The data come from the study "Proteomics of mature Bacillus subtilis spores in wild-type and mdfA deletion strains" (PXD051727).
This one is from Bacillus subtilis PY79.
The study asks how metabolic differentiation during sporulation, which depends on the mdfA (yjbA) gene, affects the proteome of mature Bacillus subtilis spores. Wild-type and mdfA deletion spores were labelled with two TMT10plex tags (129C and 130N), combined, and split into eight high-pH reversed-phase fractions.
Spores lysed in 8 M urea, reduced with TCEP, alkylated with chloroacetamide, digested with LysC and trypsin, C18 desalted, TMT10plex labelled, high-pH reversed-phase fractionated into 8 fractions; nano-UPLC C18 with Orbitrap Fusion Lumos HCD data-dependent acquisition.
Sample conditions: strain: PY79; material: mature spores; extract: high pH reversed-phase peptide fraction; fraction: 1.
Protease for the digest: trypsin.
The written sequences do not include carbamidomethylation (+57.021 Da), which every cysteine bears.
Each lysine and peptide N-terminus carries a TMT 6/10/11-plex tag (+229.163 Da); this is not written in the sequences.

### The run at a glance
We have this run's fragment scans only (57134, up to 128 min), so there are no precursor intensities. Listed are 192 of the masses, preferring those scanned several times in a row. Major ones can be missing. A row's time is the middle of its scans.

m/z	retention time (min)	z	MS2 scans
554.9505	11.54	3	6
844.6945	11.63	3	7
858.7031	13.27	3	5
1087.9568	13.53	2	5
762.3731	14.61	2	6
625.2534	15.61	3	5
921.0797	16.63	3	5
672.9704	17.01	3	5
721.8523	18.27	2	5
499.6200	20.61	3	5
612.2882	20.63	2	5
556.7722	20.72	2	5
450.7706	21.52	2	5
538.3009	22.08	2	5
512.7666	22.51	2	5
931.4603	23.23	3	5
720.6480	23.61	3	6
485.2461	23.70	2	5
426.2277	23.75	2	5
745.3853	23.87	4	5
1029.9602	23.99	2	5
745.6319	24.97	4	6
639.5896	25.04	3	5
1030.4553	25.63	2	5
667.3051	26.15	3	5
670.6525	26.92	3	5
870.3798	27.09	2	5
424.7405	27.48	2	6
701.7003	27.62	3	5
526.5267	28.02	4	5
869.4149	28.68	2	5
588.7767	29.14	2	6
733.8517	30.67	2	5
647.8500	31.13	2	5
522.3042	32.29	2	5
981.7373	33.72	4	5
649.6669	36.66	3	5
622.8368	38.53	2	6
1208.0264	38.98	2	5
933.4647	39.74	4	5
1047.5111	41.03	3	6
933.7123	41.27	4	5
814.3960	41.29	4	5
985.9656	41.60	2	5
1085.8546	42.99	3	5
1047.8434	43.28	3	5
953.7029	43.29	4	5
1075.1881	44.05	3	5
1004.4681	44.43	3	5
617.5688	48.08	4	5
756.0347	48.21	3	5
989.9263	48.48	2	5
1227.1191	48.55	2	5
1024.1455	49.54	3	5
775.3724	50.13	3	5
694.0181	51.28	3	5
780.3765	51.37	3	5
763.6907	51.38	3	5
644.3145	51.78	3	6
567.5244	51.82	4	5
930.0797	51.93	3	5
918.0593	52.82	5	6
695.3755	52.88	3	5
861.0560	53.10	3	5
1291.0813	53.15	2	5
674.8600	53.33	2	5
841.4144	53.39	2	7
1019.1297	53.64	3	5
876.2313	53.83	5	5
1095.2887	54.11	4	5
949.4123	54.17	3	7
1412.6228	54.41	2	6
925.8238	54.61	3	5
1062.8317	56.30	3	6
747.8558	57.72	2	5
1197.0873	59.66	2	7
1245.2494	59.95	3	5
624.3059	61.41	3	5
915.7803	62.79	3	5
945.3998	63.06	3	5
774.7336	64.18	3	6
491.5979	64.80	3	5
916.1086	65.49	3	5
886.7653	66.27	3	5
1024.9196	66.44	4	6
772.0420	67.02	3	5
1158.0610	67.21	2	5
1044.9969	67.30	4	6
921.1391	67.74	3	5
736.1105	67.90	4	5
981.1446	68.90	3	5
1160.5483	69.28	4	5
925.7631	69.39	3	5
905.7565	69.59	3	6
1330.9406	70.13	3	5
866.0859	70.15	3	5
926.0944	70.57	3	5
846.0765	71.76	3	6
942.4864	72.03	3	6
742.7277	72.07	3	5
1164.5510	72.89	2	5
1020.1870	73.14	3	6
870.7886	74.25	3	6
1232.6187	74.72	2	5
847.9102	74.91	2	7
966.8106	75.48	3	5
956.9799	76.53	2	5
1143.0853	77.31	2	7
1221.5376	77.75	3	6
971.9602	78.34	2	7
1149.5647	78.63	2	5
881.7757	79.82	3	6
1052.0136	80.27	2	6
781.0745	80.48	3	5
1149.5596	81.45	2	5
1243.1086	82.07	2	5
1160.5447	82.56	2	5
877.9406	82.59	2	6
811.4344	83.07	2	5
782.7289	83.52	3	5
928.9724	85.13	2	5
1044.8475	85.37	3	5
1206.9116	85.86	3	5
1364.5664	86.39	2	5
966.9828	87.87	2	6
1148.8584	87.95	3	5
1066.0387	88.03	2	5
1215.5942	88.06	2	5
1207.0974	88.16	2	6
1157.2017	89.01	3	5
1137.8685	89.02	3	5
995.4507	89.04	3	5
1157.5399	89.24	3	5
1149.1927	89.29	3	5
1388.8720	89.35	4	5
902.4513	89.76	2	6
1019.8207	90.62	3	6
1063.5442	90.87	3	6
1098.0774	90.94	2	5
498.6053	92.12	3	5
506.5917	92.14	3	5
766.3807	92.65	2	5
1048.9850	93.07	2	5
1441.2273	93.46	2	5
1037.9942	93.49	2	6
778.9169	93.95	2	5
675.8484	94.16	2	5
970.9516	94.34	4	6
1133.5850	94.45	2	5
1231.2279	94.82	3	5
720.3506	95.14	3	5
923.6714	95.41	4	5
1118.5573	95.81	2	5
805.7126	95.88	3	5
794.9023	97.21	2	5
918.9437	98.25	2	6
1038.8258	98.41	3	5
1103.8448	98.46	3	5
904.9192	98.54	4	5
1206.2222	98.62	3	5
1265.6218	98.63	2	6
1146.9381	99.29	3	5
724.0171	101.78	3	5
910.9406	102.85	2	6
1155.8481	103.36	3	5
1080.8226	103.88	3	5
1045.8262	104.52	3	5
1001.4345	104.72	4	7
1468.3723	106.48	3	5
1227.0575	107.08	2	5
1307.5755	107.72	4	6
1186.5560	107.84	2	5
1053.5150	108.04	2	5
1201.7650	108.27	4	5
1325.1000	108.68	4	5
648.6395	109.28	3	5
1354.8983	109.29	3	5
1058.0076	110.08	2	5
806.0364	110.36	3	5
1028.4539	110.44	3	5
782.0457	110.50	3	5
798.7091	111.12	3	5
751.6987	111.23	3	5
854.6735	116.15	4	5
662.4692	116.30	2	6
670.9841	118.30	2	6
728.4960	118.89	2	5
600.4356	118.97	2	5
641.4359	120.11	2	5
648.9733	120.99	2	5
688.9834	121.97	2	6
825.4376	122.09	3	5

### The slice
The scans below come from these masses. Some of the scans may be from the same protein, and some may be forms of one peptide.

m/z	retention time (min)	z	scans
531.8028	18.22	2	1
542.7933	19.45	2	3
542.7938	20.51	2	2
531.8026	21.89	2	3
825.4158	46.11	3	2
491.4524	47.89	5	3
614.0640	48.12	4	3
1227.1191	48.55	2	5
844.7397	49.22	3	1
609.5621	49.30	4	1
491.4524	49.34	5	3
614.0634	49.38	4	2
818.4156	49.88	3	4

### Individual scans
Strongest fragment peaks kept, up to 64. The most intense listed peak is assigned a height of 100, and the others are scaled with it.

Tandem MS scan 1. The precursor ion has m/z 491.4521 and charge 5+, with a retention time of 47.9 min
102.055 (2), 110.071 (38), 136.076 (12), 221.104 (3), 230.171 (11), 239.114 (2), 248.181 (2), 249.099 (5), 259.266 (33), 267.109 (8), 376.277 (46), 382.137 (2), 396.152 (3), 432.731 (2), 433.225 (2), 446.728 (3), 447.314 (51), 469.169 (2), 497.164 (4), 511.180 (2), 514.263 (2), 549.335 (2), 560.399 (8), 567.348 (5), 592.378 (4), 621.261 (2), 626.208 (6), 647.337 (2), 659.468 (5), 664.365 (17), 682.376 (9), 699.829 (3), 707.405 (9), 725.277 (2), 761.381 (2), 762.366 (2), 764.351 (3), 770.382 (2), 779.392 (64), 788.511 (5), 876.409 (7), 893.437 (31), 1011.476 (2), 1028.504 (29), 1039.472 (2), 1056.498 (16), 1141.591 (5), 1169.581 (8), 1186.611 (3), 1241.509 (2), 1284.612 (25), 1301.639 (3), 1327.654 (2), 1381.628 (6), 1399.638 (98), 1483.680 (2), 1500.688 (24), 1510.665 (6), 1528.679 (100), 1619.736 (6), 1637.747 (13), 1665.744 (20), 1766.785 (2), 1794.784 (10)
Fragment ions: 376.277 = y1; 447.314 = y2; 560.399 = y3; 659.468 = y4; 788.511 = y5; 549.335 = b2; 664.365 = b3; 779.392 = b4; 893.437 = b5; 1056.498 = b6; 1169.581 = b7; 1284.612 = b8; 1399.638 = b9; 1528.679 = b10; 1665.744 = b11; 1794.784 = b12; 647.337 = b3-NH3; 761.381 = b4-H2O; 762.366 = b4-NH3; 876.409 = b5-NH3; 1381.628 = b9-H2O; 1510.665 = b10-H2O; 1028.504 = a6; 1141.591 = a7; 1500.688 = a10; 1637.747 = a11; 1766.785 = a12; 239.114 = int(EH-CO); 249.099 = int(EH-H2O); 267.109 = int(EH); 382.137 = int(DEH); 396.152 = int(EHE); 497.164 = int(DDEH); 511.180 = int(DEHE); 102.055 = immonium E; 110.071 = immonium H; 136.076 = immonium Y; 230.171 = intact tag
Peptide candidates:
#1 YRDN(deam)NYLDDEHEVIAK - 0.98
Source protein: Spore coat protein E (cotE, P14016)

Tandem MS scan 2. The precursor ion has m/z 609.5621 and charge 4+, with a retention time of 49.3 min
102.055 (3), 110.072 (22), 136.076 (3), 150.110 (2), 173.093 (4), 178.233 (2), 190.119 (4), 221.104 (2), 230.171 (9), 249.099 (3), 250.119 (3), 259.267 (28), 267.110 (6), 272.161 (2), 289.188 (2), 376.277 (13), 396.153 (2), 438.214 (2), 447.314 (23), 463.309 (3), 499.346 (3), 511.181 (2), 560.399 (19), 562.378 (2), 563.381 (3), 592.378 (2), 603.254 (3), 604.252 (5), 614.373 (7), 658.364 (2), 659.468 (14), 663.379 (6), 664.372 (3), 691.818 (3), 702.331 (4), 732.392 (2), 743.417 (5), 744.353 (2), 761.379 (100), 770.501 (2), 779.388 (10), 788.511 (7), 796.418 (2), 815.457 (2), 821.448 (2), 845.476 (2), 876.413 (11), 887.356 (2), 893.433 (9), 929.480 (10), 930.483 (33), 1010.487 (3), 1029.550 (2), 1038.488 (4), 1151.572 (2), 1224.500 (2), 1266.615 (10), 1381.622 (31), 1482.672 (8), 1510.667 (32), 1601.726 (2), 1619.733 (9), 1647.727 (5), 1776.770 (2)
Relative to scan 1, this peptide measures about 18.00 Da lighter. The peaks in common include scan 1's y1, y2, y3, y4 and y5. Shifted by that mass: scan 1's b4 to 761.379, b6 to 1038.488, b7 to 1151.572, b9 to 1381.622, b10 to 1510.667.
Fragment ions: 376.277 = y1; 447.314 = y2; 560.399 = y3; 659.468 = y4; 788.511 = y5; 761.379 = b4; 438.214 = b5^2+; 1038.488 = b6; 1151.572 = b7; 1381.622 = b9; 1510.667 = b10; 1647.727 = b11; 1776.770 = b12; 770.501 = y5-H2O; 744.353 = b4-NH3; 1010.487 = a6; 1482.672 = a10; 1619.733 = a11; 249.099 = int(EH-H2O); 267.110 = int(EH); 396.153 = int(EHE); 511.181 = int(DEHE); 102.055 = immonium E; 110.072 = immonium H; 136.076 = immonium Y; 230.171 = intact tag
Peptide candidates:
#1 YRDN(-nh3)NYLDDEHEVIAK - 0.70
#2 another sequence or form - 0.30
Source protein: Spore coat protein E (cotE, P14016), if the peptide is right

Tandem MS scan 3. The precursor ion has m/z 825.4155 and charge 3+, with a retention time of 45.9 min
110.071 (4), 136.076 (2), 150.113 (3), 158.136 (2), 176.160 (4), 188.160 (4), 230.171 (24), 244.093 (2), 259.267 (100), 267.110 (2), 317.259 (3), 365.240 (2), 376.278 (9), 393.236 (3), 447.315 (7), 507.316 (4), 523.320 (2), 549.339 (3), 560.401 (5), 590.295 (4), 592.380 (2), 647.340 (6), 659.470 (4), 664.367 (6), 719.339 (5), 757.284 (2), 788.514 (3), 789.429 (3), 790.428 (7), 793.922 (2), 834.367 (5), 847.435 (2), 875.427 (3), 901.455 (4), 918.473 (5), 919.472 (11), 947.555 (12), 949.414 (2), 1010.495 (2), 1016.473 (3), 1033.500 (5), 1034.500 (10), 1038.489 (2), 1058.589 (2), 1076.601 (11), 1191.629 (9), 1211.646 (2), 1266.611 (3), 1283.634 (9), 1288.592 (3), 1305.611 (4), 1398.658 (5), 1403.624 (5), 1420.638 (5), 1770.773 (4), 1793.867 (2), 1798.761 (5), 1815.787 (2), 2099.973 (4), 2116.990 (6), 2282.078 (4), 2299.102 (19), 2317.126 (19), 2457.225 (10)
Relative to scan 1, the neutral mass is about 21.00 Da heavier. Recurring here: scan 1's b2, b3, y1, y2, y3 and y4. Moved by the same mass: scan 1's b12 to 1815.787.
Fragment ions: 376.278 = y1; 447.315 = y2; 560.401 = y3; 659.470 = y4; 947.555 = y6; 1076.601 = y7; 1191.629 = y8; 393.236 = b1; 549.339 = b2; 664.367 = b3; 1283.634 = b8; 1398.658 = b9; 1815.787 = b12; 1058.589 = y7-H2O; 1793.867 = y13-NH3; 647.340 = b3-NH3; 875.427 = b5-NH3; 1038.489 = b6-NH3; 1266.611 = b8-NH3; 1798.761 = b12-NH3; 949.414 = b13-NH3^2+; 365.240 = a1; 110.071 = immonium H; 136.076 = immonium Y; 230.171 = intact tag
Peptide candidates:
#1 YRDNNYLDDEHEVIAK + a sodium ion in place of a proton (+21.982 Da) (site open) - 0.90
Source protein: Spore coat protein E (cotE, P14016)

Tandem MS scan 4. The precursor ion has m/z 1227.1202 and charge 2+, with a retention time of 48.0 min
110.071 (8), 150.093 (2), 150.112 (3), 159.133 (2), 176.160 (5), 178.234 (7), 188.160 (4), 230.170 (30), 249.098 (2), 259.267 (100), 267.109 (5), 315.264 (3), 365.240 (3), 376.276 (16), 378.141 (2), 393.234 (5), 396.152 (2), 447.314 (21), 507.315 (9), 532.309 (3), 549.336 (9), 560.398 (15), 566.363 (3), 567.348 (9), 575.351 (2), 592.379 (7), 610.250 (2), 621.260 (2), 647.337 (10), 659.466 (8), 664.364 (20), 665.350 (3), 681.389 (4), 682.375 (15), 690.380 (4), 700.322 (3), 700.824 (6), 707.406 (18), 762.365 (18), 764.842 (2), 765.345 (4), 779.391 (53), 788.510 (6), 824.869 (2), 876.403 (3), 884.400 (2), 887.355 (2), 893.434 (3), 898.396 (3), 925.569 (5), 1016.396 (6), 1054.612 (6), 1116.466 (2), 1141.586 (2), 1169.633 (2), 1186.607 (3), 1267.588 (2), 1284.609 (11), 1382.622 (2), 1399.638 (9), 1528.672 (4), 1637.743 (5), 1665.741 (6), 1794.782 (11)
Same neutral mass as scan 1, in a different charge state and at about the same time. Shared peaks include scan 1's b10, b11, b12, y1, y2, y3, y4 and y5.
Fragment ions: 376.276 = y1; 447.314 = y2; 560.398 = y3; 659.466 = y4; 788.510 = y5; 925.569 = y6; 1054.612 = y7; 1169.633 = y8; 393.234 = b1; 549.336 = b2; 664.364 = b3; 779.391 = b4; 893.434 = b5; 1284.609 = b8; 1399.638 = b9; 700.322 = b9^2+; 1528.672 = b10; 764.842 = b10^2+; 1665.741 = b11; 1794.782 = b12; 690.380 = y10-H2O^2+; 532.309 = b2-NH3; 647.337 = b3-NH3; 762.365 = b4-NH3; 876.403 = b5-NH3; 1267.588 = b8-NH3; 1382.622 = b9-NH3; 365.240 = a1; 1637.743 = a11; 249.098 = int(EH-H2O); 267.109 = int(EH); 378.141 = int(EHE-H2O); 396.152 = int(EHE); 110.071 = immonium H; 230.170 = intact tag
Peptide candidates:
#1 YRDN(deam)NYLDDEHEVIAK - 0.99
Source protein: Spore coat protein E (cotE, P14016)

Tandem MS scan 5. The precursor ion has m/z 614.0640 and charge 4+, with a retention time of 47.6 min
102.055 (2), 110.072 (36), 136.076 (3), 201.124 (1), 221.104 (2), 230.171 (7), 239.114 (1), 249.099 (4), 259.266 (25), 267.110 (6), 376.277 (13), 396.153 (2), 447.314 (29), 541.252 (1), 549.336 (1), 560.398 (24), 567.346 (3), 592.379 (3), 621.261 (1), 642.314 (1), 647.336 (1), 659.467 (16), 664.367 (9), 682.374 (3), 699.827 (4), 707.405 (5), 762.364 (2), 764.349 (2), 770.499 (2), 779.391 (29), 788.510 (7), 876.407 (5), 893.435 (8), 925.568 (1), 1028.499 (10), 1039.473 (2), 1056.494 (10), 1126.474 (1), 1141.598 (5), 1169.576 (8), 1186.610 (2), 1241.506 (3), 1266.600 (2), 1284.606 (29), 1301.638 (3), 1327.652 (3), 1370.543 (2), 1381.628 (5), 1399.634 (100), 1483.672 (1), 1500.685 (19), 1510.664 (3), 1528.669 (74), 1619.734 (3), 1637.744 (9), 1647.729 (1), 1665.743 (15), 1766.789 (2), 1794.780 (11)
Same neutral mass as scan 4, in a different charge state and at about the same time. The peaks in common include that scan's b11, b12, y1, y2, y3, y4, y5 and y6.
Fragment ions: 376.277 = y1; 447.314 = y2; 560.398 = y3; 659.467 = y4; 788.510 = y5; 925.568 = y6; 549.336 = b2; 664.367 = b3; 779.391 = b4; 893.435 = b5; 1056.494 = b6; 1169.576 = b7; 1284.606 = b8; 1399.634 = b9; 1528.669 = b10; 1665.743 = b11; 1794.780 = b12; 770.499 = y5-H2O; 647.336 = b3-NH3; 762.364 = b4-NH3; 876.407 = b5-NH3; 1266.600 = b8-H2O; 1381.628 = b9-H2O; 1510.664 = b10-H2O; 1647.729 = b11-H2O; 1028.499 = a6; 1500.685 = a10; 1637.744 = a11; 1766.789 = a12; 239.114 = int(EH-CO); 249.099 = int(EH-H2O); 267.110 = int(EH); 396.153 = int(EHE); 102.055 = immonium E; 110.072 = immonium H; 136.076 = immonium Y; 230.171 = intact tag
Peptide candidates:
#1 YRDN(deam)NYLDDEHEVIAK - 0.98
Source protein: Spore coat protein E (cotE, P14016)

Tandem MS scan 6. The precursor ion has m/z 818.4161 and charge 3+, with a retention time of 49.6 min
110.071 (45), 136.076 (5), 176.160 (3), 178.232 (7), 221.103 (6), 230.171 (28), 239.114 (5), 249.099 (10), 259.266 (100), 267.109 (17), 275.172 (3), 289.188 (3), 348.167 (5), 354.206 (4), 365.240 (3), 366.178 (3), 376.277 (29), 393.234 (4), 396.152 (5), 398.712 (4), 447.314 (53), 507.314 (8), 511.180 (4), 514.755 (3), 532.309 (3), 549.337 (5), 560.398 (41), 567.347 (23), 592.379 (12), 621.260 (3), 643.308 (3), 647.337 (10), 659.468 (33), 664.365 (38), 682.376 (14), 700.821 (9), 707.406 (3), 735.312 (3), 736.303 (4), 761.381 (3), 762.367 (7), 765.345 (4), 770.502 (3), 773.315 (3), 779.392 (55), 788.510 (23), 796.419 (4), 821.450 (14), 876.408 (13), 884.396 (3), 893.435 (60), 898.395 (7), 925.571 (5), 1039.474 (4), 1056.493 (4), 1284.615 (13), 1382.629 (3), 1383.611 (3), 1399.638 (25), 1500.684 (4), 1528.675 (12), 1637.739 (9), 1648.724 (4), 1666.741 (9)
Same neutral mass as scan 5, at another charge, but 2 min later. Shared peaks include scan 5's b9, b10, y1, y2, y3, y4, y5 and y6.
Fragment ions: 376.277 = y1; 447.314 = y2; 560.398 = y3; 659.468 = y4; 788.510 = y5; 925.571 = y6; 393.234 = b1; 549.337 = b2; 275.172 = b2^2+; 664.365 = b3; 779.392 = b4; 893.435 = b5; 1056.493 = b6; 1284.615 = b8; 1399.638 = b9; 1528.675 = b10; 770.502 = y5-H2O; 532.309 = b2-NH3; 647.337 = b3-NH3; 761.381 = b4-H2O; 762.367 = b4-NH3; 876.408 = b5-NH3; 1648.724 = b11-NH3; 365.240 = a1; 1500.684 = a10; 239.114 = int(EH-CO); 249.099 = int(EH-H2O); 267.109 = int(EH); 348.167 = int(HEV-H2O); 366.178 = int(HEV); 396.152 = int(EHE); 511.180 = int(DEHE); 110.071 = immonium H; 136.076 = immonium Y; 230.171 = intact tag
Peptide candidates:
#1 YRDN(deam)NYLDDEHEVIAK - 0.95
Source protein: Spore coat protein E (cotE, P14016)

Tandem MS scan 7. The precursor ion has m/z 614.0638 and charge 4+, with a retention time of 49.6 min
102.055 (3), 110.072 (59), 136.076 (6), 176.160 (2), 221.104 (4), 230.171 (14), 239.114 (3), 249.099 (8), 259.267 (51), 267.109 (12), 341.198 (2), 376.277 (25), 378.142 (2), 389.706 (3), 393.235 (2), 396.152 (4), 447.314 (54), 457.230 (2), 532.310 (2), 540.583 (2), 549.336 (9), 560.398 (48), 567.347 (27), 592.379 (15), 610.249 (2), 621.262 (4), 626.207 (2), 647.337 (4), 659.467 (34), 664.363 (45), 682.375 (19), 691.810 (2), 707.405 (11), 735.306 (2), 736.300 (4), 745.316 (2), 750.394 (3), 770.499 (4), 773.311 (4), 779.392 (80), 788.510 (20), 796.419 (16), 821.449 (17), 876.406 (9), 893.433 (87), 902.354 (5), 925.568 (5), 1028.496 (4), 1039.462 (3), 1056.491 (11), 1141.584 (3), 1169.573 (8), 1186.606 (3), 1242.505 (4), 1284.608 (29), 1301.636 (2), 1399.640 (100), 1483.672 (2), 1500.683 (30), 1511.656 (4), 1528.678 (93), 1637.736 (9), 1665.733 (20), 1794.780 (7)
Same neutral mass as scan 4, in a different charge state, but 2 min later. A modification may sit on another residue here, which would move the fragments between the two sites. Shared peaks include that scan's b11, b12, y1, y2, y3, y4, y5 and y6.
Fragment ions: 376.277 = y1; 447.314 = y2; 560.398 = y3; 659.467 = y4; 788.510 = y5; 925.568 = y6; 393.235 = b1; 549.336 = b2; 664.363 = b3; 389.706 = b4^2+; 893.433 = b5; 1056.491 = b6; 1169.573 = b7; 1284.608 = b8; 1399.640 = b9; 1528.678 = b10; 1665.733 = b11; 1794.780 = b12; 770.499 = y5-H2O; 532.310 = b2-NH3; 647.337 = b3-NH3; 876.406 = b5-NH3; 1039.462 = b6-NH3; 691.810 = b9-NH3^2+; 1511.656 = b10-NH3; 1028.496 = a6; 1141.584 = a7; 1500.683 = a10; 1637.736 = a11; 239.114 = int(EH-CO); 249.099 = int(EH-H2O); 267.109 = int(EH); 378.142 = int(EHE-H2O); 396.152 = int(EHE); 102.055 = immonium E; 110.072 = immonium H; 136.076 = immonium Y; 230.171 = intact tag
Peptide candidates:
#1 YRDNN(deam)YLDDEHEVIAK - 0.55
#2 YRDN(deam)NYLDDEHEVIAK - 0.40
Source protein: Spore coat protein E (cotE, P14016)

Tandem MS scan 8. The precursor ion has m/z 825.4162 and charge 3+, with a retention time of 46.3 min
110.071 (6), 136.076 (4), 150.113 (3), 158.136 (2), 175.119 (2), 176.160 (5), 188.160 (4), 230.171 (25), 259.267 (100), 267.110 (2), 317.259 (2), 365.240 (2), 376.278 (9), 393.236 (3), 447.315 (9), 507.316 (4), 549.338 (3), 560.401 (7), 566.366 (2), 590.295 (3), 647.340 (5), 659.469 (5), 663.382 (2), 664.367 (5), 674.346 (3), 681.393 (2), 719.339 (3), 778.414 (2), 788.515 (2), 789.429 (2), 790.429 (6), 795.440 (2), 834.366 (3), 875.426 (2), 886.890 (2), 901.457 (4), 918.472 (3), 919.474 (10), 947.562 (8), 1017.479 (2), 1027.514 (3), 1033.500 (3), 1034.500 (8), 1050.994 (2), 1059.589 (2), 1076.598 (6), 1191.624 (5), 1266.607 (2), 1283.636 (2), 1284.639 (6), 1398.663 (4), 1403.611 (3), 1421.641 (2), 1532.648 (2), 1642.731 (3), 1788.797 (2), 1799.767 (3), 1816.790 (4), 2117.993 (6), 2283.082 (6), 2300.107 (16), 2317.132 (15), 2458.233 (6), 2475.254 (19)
Same precursor as scan 3 and at about the same time. A modification may sit on another residue here, which would move the fragments between the two sites. Shared peaks include that scan's b8, b9, y1, y2, y3, y4, y7 and y8.
Fragment ions: 376.278 = y1; 447.315 = y2; 560.401 = y3; 659.469 = y4; 788.515 = y5; 1076.598 = y7; 1191.624 = y8; 393.236 = b1; 549.338 = b2; 664.367 = b3; 778.414 = b4; 1283.636 = b8; 1398.663 = b9; 647.340 = b3-NH3; 875.426 = b5-NH3; 1266.607 = b8-NH3; 1532.648 = b10-NH3; 365.240 = a1; 110.071 = immonium H; 136.076 = immonium Y; 230.171 = intact tag
Peptide candidates:
#1 YRDNNYLDDEHEVIAK with a sodium ion in place of a proton (+21.982 Da); the site is not settled - 0.90
Source protein: Spore coat protein E (cotE, P14016)

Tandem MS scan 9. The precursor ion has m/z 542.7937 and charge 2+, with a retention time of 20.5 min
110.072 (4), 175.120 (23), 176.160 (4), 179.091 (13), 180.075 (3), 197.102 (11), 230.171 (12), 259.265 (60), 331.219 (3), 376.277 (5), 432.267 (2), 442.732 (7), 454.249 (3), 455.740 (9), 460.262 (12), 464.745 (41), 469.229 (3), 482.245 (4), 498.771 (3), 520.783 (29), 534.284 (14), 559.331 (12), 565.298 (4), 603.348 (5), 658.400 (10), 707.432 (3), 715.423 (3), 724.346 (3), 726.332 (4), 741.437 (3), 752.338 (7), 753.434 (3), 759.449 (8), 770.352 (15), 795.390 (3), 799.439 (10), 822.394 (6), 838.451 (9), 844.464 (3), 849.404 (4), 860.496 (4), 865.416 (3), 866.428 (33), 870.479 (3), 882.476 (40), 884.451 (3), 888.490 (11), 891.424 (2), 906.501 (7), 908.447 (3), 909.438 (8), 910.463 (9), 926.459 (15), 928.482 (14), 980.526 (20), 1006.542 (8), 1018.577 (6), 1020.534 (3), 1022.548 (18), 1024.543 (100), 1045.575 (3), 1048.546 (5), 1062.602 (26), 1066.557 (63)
Fragment ions: 175.120 = y1; 331.219 = b1; 460.262 = b2; 559.331 = b3; 658.400 = b4; 759.449 = b5; 741.437 = b5-H2O; 432.267 = a2; 534.284 = prec-NH3^2+; 230.171 = intact tag
Peptide candidates:
#1 TEVVTER, carrying a sodium ion in place of a proton (+21.982 Da) at an undetermined site - 0.40
#2 another sequence or form - 0.60
Source protein: Spore coat protein E (cotE, P14016), if the peptide is right

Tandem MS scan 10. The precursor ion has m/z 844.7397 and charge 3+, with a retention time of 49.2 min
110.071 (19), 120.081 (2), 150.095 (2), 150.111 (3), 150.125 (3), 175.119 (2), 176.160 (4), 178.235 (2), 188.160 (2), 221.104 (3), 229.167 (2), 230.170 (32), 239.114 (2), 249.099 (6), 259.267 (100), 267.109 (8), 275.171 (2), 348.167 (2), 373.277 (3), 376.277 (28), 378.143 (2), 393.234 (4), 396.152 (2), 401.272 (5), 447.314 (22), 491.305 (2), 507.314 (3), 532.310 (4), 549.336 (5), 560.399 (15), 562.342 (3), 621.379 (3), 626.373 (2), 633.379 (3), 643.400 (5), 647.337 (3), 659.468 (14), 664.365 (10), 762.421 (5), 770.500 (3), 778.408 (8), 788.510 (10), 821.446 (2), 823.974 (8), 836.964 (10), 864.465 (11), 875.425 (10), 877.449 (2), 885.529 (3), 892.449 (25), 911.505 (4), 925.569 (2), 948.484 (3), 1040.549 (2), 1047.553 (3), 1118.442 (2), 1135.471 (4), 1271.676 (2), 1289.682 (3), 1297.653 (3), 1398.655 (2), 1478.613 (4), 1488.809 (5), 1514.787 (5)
Against scan 8, this peptide measures about 57.97 Da heavier. The peaks in common include that scan's b2, b3, b4, y1, y2, y3, y4 and y5.
Fragment ions: 376.277 = y1; 447.314 = y2; 560.399 = y3; 659.468 = y4; 788.510 = y5; 925.569 = y6; 393.234 = b1; 549.336 = b2; 275.171 = b2^2+; 664.365 = b3; 778.408 = b4; 892.449 = b5; 1135.471 = b6; 1478.613 = b9; 770.500 = y5-H2O; 532.310 = b2-NH3; 647.337 = b3-NH3; 875.425 = b5-NH3; 239.114 = int(EH-CO); 249.099 = int(EH-H2O); 267.109 = int(EH); 378.143 = int(EHE-H2O); 396.152 = int(EHE); 110.071 = immonium H; 230.170 = intact tag
Peptide candidates:
#1 YRDNNY(ph)LDDEHEVIAK - 0.99
Source protein: Spore coat protein E (cotE, P14016)

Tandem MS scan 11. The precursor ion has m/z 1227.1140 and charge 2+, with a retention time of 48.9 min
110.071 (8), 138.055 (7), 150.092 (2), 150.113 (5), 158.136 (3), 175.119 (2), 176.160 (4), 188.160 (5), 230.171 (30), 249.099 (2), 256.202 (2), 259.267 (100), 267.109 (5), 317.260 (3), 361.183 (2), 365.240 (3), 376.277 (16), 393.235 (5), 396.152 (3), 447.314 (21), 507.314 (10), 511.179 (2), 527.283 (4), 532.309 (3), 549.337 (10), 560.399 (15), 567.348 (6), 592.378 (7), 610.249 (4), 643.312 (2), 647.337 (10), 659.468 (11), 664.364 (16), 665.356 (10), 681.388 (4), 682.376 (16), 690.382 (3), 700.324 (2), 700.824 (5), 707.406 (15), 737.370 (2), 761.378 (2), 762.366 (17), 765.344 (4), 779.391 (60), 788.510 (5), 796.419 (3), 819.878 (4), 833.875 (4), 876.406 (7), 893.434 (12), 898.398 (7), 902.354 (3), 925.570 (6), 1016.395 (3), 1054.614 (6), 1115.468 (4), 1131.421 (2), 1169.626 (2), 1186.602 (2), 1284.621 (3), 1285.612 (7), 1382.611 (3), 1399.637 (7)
Same neutral mass as scan 1, at another charge. Shared peaks include that scan's b5, b8, b9, y1, y2, y3, y4 and y5.
Fragment ions: 376.277 = y1; 447.314 = y2; 560.399 = y3; 659.468 = y4; 788.510 = y5; 925.570 = y6; 1054.614 = y7; 393.235 = b1; 549.337 = b2; 664.364 = b3; 779.391 = b4; 893.434 = b5; 1284.621 = b8; 1399.637 = b9; 700.324 = b9^2+; 532.309 = b2-NH3; 647.337 = b3-NH3; 761.378 = b4-H2O; 762.366 = b4-NH3; 876.406 = b5-NH3; 1382.611 = b9-NH3; 365.240 = a1; 249.099 = int(EH-H2O); 267.109 = int(EH); 396.152 = int(EHE); 511.179 = int(DEHE); 110.071 = immonium H; 230.171 = intact tag
Peptide candidates:
#1 YRDN(deam)NYLDDEHEVIAK - 0.95
Source protein: Spore coat protein E (cotE, P14016)

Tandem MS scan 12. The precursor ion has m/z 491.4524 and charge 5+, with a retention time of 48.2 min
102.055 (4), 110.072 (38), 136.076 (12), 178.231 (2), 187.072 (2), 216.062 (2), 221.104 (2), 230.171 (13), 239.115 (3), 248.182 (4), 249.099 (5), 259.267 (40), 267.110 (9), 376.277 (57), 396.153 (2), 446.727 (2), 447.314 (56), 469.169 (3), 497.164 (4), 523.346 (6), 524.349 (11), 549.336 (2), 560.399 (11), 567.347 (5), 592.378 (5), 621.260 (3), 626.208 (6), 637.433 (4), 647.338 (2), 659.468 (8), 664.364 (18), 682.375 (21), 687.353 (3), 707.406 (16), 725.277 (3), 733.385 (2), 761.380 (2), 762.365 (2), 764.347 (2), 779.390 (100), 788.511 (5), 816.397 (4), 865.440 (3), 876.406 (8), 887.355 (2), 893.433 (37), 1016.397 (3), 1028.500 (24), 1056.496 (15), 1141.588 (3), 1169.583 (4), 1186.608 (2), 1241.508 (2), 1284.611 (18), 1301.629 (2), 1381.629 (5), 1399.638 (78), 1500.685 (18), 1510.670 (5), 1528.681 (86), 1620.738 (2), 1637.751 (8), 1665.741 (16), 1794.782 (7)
Same neutral mass as scan 4, at another charge and at about the same time. The peaks in common include scan 4's b10, b11, b12, y1, y2, y3, y4 and y5.
Fragment ions: 376.277 = y1; 447.314 = y2; 560.399 = y3; 659.468 = y4; 788.511 = y5; 549.336 = b2; 664.364 = b3; 779.390 = b4; 893.433 = b5; 1056.496 = b6; 1169.583 = b7; 1284.611 = b8; 1399.638 = b9; 1528.681 = b10; 1665.741 = b11; 1794.782 = b12; 647.338 = b3-NH3; 761.380 = b4-H2O; 762.365 = b4-NH3; 876.406 = b5-NH3; 1381.629 = b9-H2O; 1510.670 = b10-H2O; 865.440 = a5; 1028.500 = a6; 1141.588 = a7; 1500.685 = a10; 1637.751 = a11; 239.115 = int(EH-CO); 249.099 = int(EH-H2O); 267.110 = int(EH); 396.153 = int(EHE); 497.164 = int(DDEH); 102.055 = immonium E; 110.072 = immonium H; 136.076 = immonium Y; 230.171 = intact tag
Peptide candidates:
#1 YRDN(deam)NYLDDEHEVIAK - 0.98
Source protein: Spore coat protein E (cotE, P14016)

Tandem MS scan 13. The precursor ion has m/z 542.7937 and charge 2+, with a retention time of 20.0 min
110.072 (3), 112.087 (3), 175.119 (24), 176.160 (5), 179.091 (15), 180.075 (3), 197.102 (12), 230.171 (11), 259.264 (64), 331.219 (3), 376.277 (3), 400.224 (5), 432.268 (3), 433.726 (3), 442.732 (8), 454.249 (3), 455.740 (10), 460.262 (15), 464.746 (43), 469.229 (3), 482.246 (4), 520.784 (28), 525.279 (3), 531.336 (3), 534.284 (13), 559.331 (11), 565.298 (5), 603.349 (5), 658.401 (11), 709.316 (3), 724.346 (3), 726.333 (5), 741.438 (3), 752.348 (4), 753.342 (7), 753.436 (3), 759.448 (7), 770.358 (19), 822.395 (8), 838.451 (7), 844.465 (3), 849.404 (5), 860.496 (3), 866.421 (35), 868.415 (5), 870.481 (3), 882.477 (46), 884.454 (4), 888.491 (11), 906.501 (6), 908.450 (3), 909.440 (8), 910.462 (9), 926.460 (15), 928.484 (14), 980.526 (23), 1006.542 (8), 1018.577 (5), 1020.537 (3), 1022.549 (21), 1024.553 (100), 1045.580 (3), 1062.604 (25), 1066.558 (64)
Fragment ions: 175.119 = y1; 331.219 = b1; 460.262 = b2; 559.331 = b3; 658.401 = b4; 759.448 = b5; 741.438 = b5-H2O; 432.268 = a2; 531.336 = a3; 534.284 = prec-NH3^2+; 112.087 = immonium R-NH3; 230.171 = intact tag
Peptide candidates:
#1 TEVVTER and a sodium ion in place of a proton (+21.982 Da), position not fixed by the fragments - 0.40
#2 another sequence or form - 0.60
Source protein: Spore coat protein E (cotE, P14016), if the peptide is right

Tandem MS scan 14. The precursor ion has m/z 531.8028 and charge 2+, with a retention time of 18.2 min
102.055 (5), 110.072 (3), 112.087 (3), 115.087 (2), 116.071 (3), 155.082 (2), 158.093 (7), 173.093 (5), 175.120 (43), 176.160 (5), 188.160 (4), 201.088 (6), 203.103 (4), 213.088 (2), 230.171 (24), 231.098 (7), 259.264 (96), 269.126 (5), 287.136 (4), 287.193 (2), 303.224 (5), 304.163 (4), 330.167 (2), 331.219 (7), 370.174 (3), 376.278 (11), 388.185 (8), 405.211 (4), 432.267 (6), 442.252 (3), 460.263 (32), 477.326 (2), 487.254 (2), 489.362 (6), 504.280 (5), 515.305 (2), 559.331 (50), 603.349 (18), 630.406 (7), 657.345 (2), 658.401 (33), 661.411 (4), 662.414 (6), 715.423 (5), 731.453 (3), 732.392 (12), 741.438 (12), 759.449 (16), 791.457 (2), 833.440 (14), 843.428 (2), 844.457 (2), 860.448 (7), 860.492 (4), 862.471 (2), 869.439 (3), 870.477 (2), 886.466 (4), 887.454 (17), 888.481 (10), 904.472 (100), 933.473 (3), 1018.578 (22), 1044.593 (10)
Fragment ions: 175.120 = y1; 304.163 = y2; 405.211 = y3; 504.280 = y4; 603.349 = y5; 732.392 = y6; 331.219 = b1; 460.263 = b2; 559.331 = b3; 658.401 = b4; 759.449 = b5; 158.093 = y1-NH3; 287.136 = y2-NH3; 388.185 = y3-NH3; 487.254 = y4-NH3; 442.252 = b2-H2O; 741.438 = b5-H2O; 870.477 = b6-H2O; 303.224 = a1; 432.267 = a2; 630.406 = a4; 731.453 = a5; 330.167 = int(VTE); 102.055 = immonium E; 112.087 = immonium R-NH3; 230.171 = intact tag
Peptide candidates:
#1 TEVVTER - 0.99
Source protein: Spore coat protein E (cotE, P14016)

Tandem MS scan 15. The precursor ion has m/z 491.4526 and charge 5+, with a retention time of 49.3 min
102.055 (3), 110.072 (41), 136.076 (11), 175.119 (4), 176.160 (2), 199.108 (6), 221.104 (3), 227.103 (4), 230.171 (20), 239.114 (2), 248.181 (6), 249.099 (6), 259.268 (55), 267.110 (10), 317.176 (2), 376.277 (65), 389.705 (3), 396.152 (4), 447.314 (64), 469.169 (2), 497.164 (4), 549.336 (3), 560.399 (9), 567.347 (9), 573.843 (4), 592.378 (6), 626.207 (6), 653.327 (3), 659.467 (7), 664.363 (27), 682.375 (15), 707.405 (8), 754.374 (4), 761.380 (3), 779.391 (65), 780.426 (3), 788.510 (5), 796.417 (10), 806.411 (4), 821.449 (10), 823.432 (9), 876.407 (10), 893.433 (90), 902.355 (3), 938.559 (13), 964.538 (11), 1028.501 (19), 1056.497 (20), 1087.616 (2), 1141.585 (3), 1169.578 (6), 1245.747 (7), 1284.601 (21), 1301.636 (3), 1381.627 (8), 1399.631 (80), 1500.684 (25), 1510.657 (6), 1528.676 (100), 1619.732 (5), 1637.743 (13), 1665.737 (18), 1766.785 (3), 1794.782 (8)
The same neutral mass as scan 6, at another charge and at about the same time. A modification may sit on another residue here, which would move the fragments between the two sites. Recurring here: that scan's b8, b9, b10, y1, y2, y3, y4 and y5.
Fragment ions: 376.277 = y1; 447.314 = y2; 560.399 = y3; 659.467 = y4; 788.510 = y5; 549.336 = b2; 664.363 = b3; 389.705 = b4^2+; 893.433 = b5; 1056.497 = b6; 1169.578 = b7; 1284.601 = b8; 1399.631 = b9; 1528.676 = b10; 1665.737 = b11; 1794.782 = b12; 761.380 = b4-NH3; 876.407 = b5-NH3; 1381.627 = b9-H2O; 1510.657 = b10-H2O; 1028.501 = a6; 1141.585 = a7; 1500.684 = a10; 1637.743 = a11; 1766.785 = a12; 239.114 = int(EH-CO); 249.099 = int(EH-H2O); 267.110 = int(EH); 396.152 = int(EHE); 497.164 = int(DDEH); 102.055 = immonium E; 110.072 = immonium H; 136.076 = immonium Y; 230.171 = intact tag
Peptide candidates:
#1 YRDNN(deam)YLDDEHEVIAK - 0.50
#2 YRDN(deam)NYLDDEHEVIAK - 0.45
Source protein: Spore coat protein E (cotE, P14016)

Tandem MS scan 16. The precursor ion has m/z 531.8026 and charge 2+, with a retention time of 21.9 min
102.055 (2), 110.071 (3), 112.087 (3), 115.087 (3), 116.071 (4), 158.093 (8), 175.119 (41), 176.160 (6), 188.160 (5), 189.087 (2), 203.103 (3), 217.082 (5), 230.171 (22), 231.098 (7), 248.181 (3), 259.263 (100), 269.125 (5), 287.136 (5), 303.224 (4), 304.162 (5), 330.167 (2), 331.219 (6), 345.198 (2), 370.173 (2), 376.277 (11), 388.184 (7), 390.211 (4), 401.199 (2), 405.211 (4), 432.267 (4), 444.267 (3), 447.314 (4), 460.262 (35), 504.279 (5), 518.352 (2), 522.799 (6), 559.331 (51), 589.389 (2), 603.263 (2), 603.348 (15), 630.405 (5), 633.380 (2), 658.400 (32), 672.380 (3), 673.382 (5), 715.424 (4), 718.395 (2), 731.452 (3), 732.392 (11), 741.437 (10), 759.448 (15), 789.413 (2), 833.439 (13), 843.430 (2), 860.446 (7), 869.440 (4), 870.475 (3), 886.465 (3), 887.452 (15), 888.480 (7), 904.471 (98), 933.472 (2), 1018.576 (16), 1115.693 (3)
The same precursor as scan 14, but 4 min later. Shared peaks include that scan's b4, b5, y1, y2, y3, y4, y5 and y6.
Fragment ions: 175.119 = y1; 304.162 = y2; 405.211 = y3; 504.279 = y4; 603.348 = y5; 732.392 = y6; 331.219 = b1; 460.262 = b2; 559.331 = b3; 658.400 = b4; 759.448 = b5; 158.093 = y1-NH3; 287.136 = y2-NH3; 388.184 = y3-NH3; 741.437 = b5-H2O; 870.475 = b6-H2O; 303.224 = a1; 432.267 = a2; 630.405 = a4; 731.452 = a5; 522.799 = prec-H2O^2+; 203.103 = int(TE-CO); 231.098 = int(TE); 330.167 = int(VTE); 102.055 = immonium E; 112.087 = immonium R-NH3; 230.171 = intact tag
Peptide candidates:
#1 TEVVTER - 0.99
Source protein: Spore coat protein E (cotE, P14016)

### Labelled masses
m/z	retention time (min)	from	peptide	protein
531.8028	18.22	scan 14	TEVVTER	cotE
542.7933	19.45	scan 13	TEVVTER, carrying a sodium ion in place of a proton (+21.982 Da) at an undetermined site (only a guess)	cotE, if the peptide is right
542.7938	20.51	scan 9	TEVVTER plus a sodium ion in place of a proton (+21.982 Da), site not determined (only a guess)	cotE, if the peptide is right
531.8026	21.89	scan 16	TEVVTER	cotE
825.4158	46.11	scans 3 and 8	YRDNNYLDDEHEVIAK, carrying a sodium ion in place of a proton (+21.982 Da) at an undetermined site	cotE
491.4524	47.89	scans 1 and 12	YRDN(deam)NYLDDEHEVIAK	cotE
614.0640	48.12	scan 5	YRDN(deam)NYLDDEHEVIAK	cotE
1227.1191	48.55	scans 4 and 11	YRDN(deam)NYLDDEHEVIAK	cotE
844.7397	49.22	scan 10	YRDNNY(ph)LDDEHEVIAK	cotE
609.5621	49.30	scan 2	YRDN(-nh3)NYLDDEHEVIAK (uncertain)	cotE, if the peptide is right
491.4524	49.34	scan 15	YRDNN(deam)YLDDEHEVIAK (site uncertain)	cotE
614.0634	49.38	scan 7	YRDNN(deam)YLDDEHEVIAK (site uncertain)	cotE
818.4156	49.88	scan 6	YRDN(deam)NYLDDEHEVIAK	cotE

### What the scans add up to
- Scans 1, 3, 4, 5, 6, 7, 8, 10, 11, 12, 14, 15 and 16: 2 peptides of Spore coat protein E (cotE, P14016). These scans cover residues 74-80 and 91-106 of its 181 residues. Scans 2, 9 and 13 may belong here too.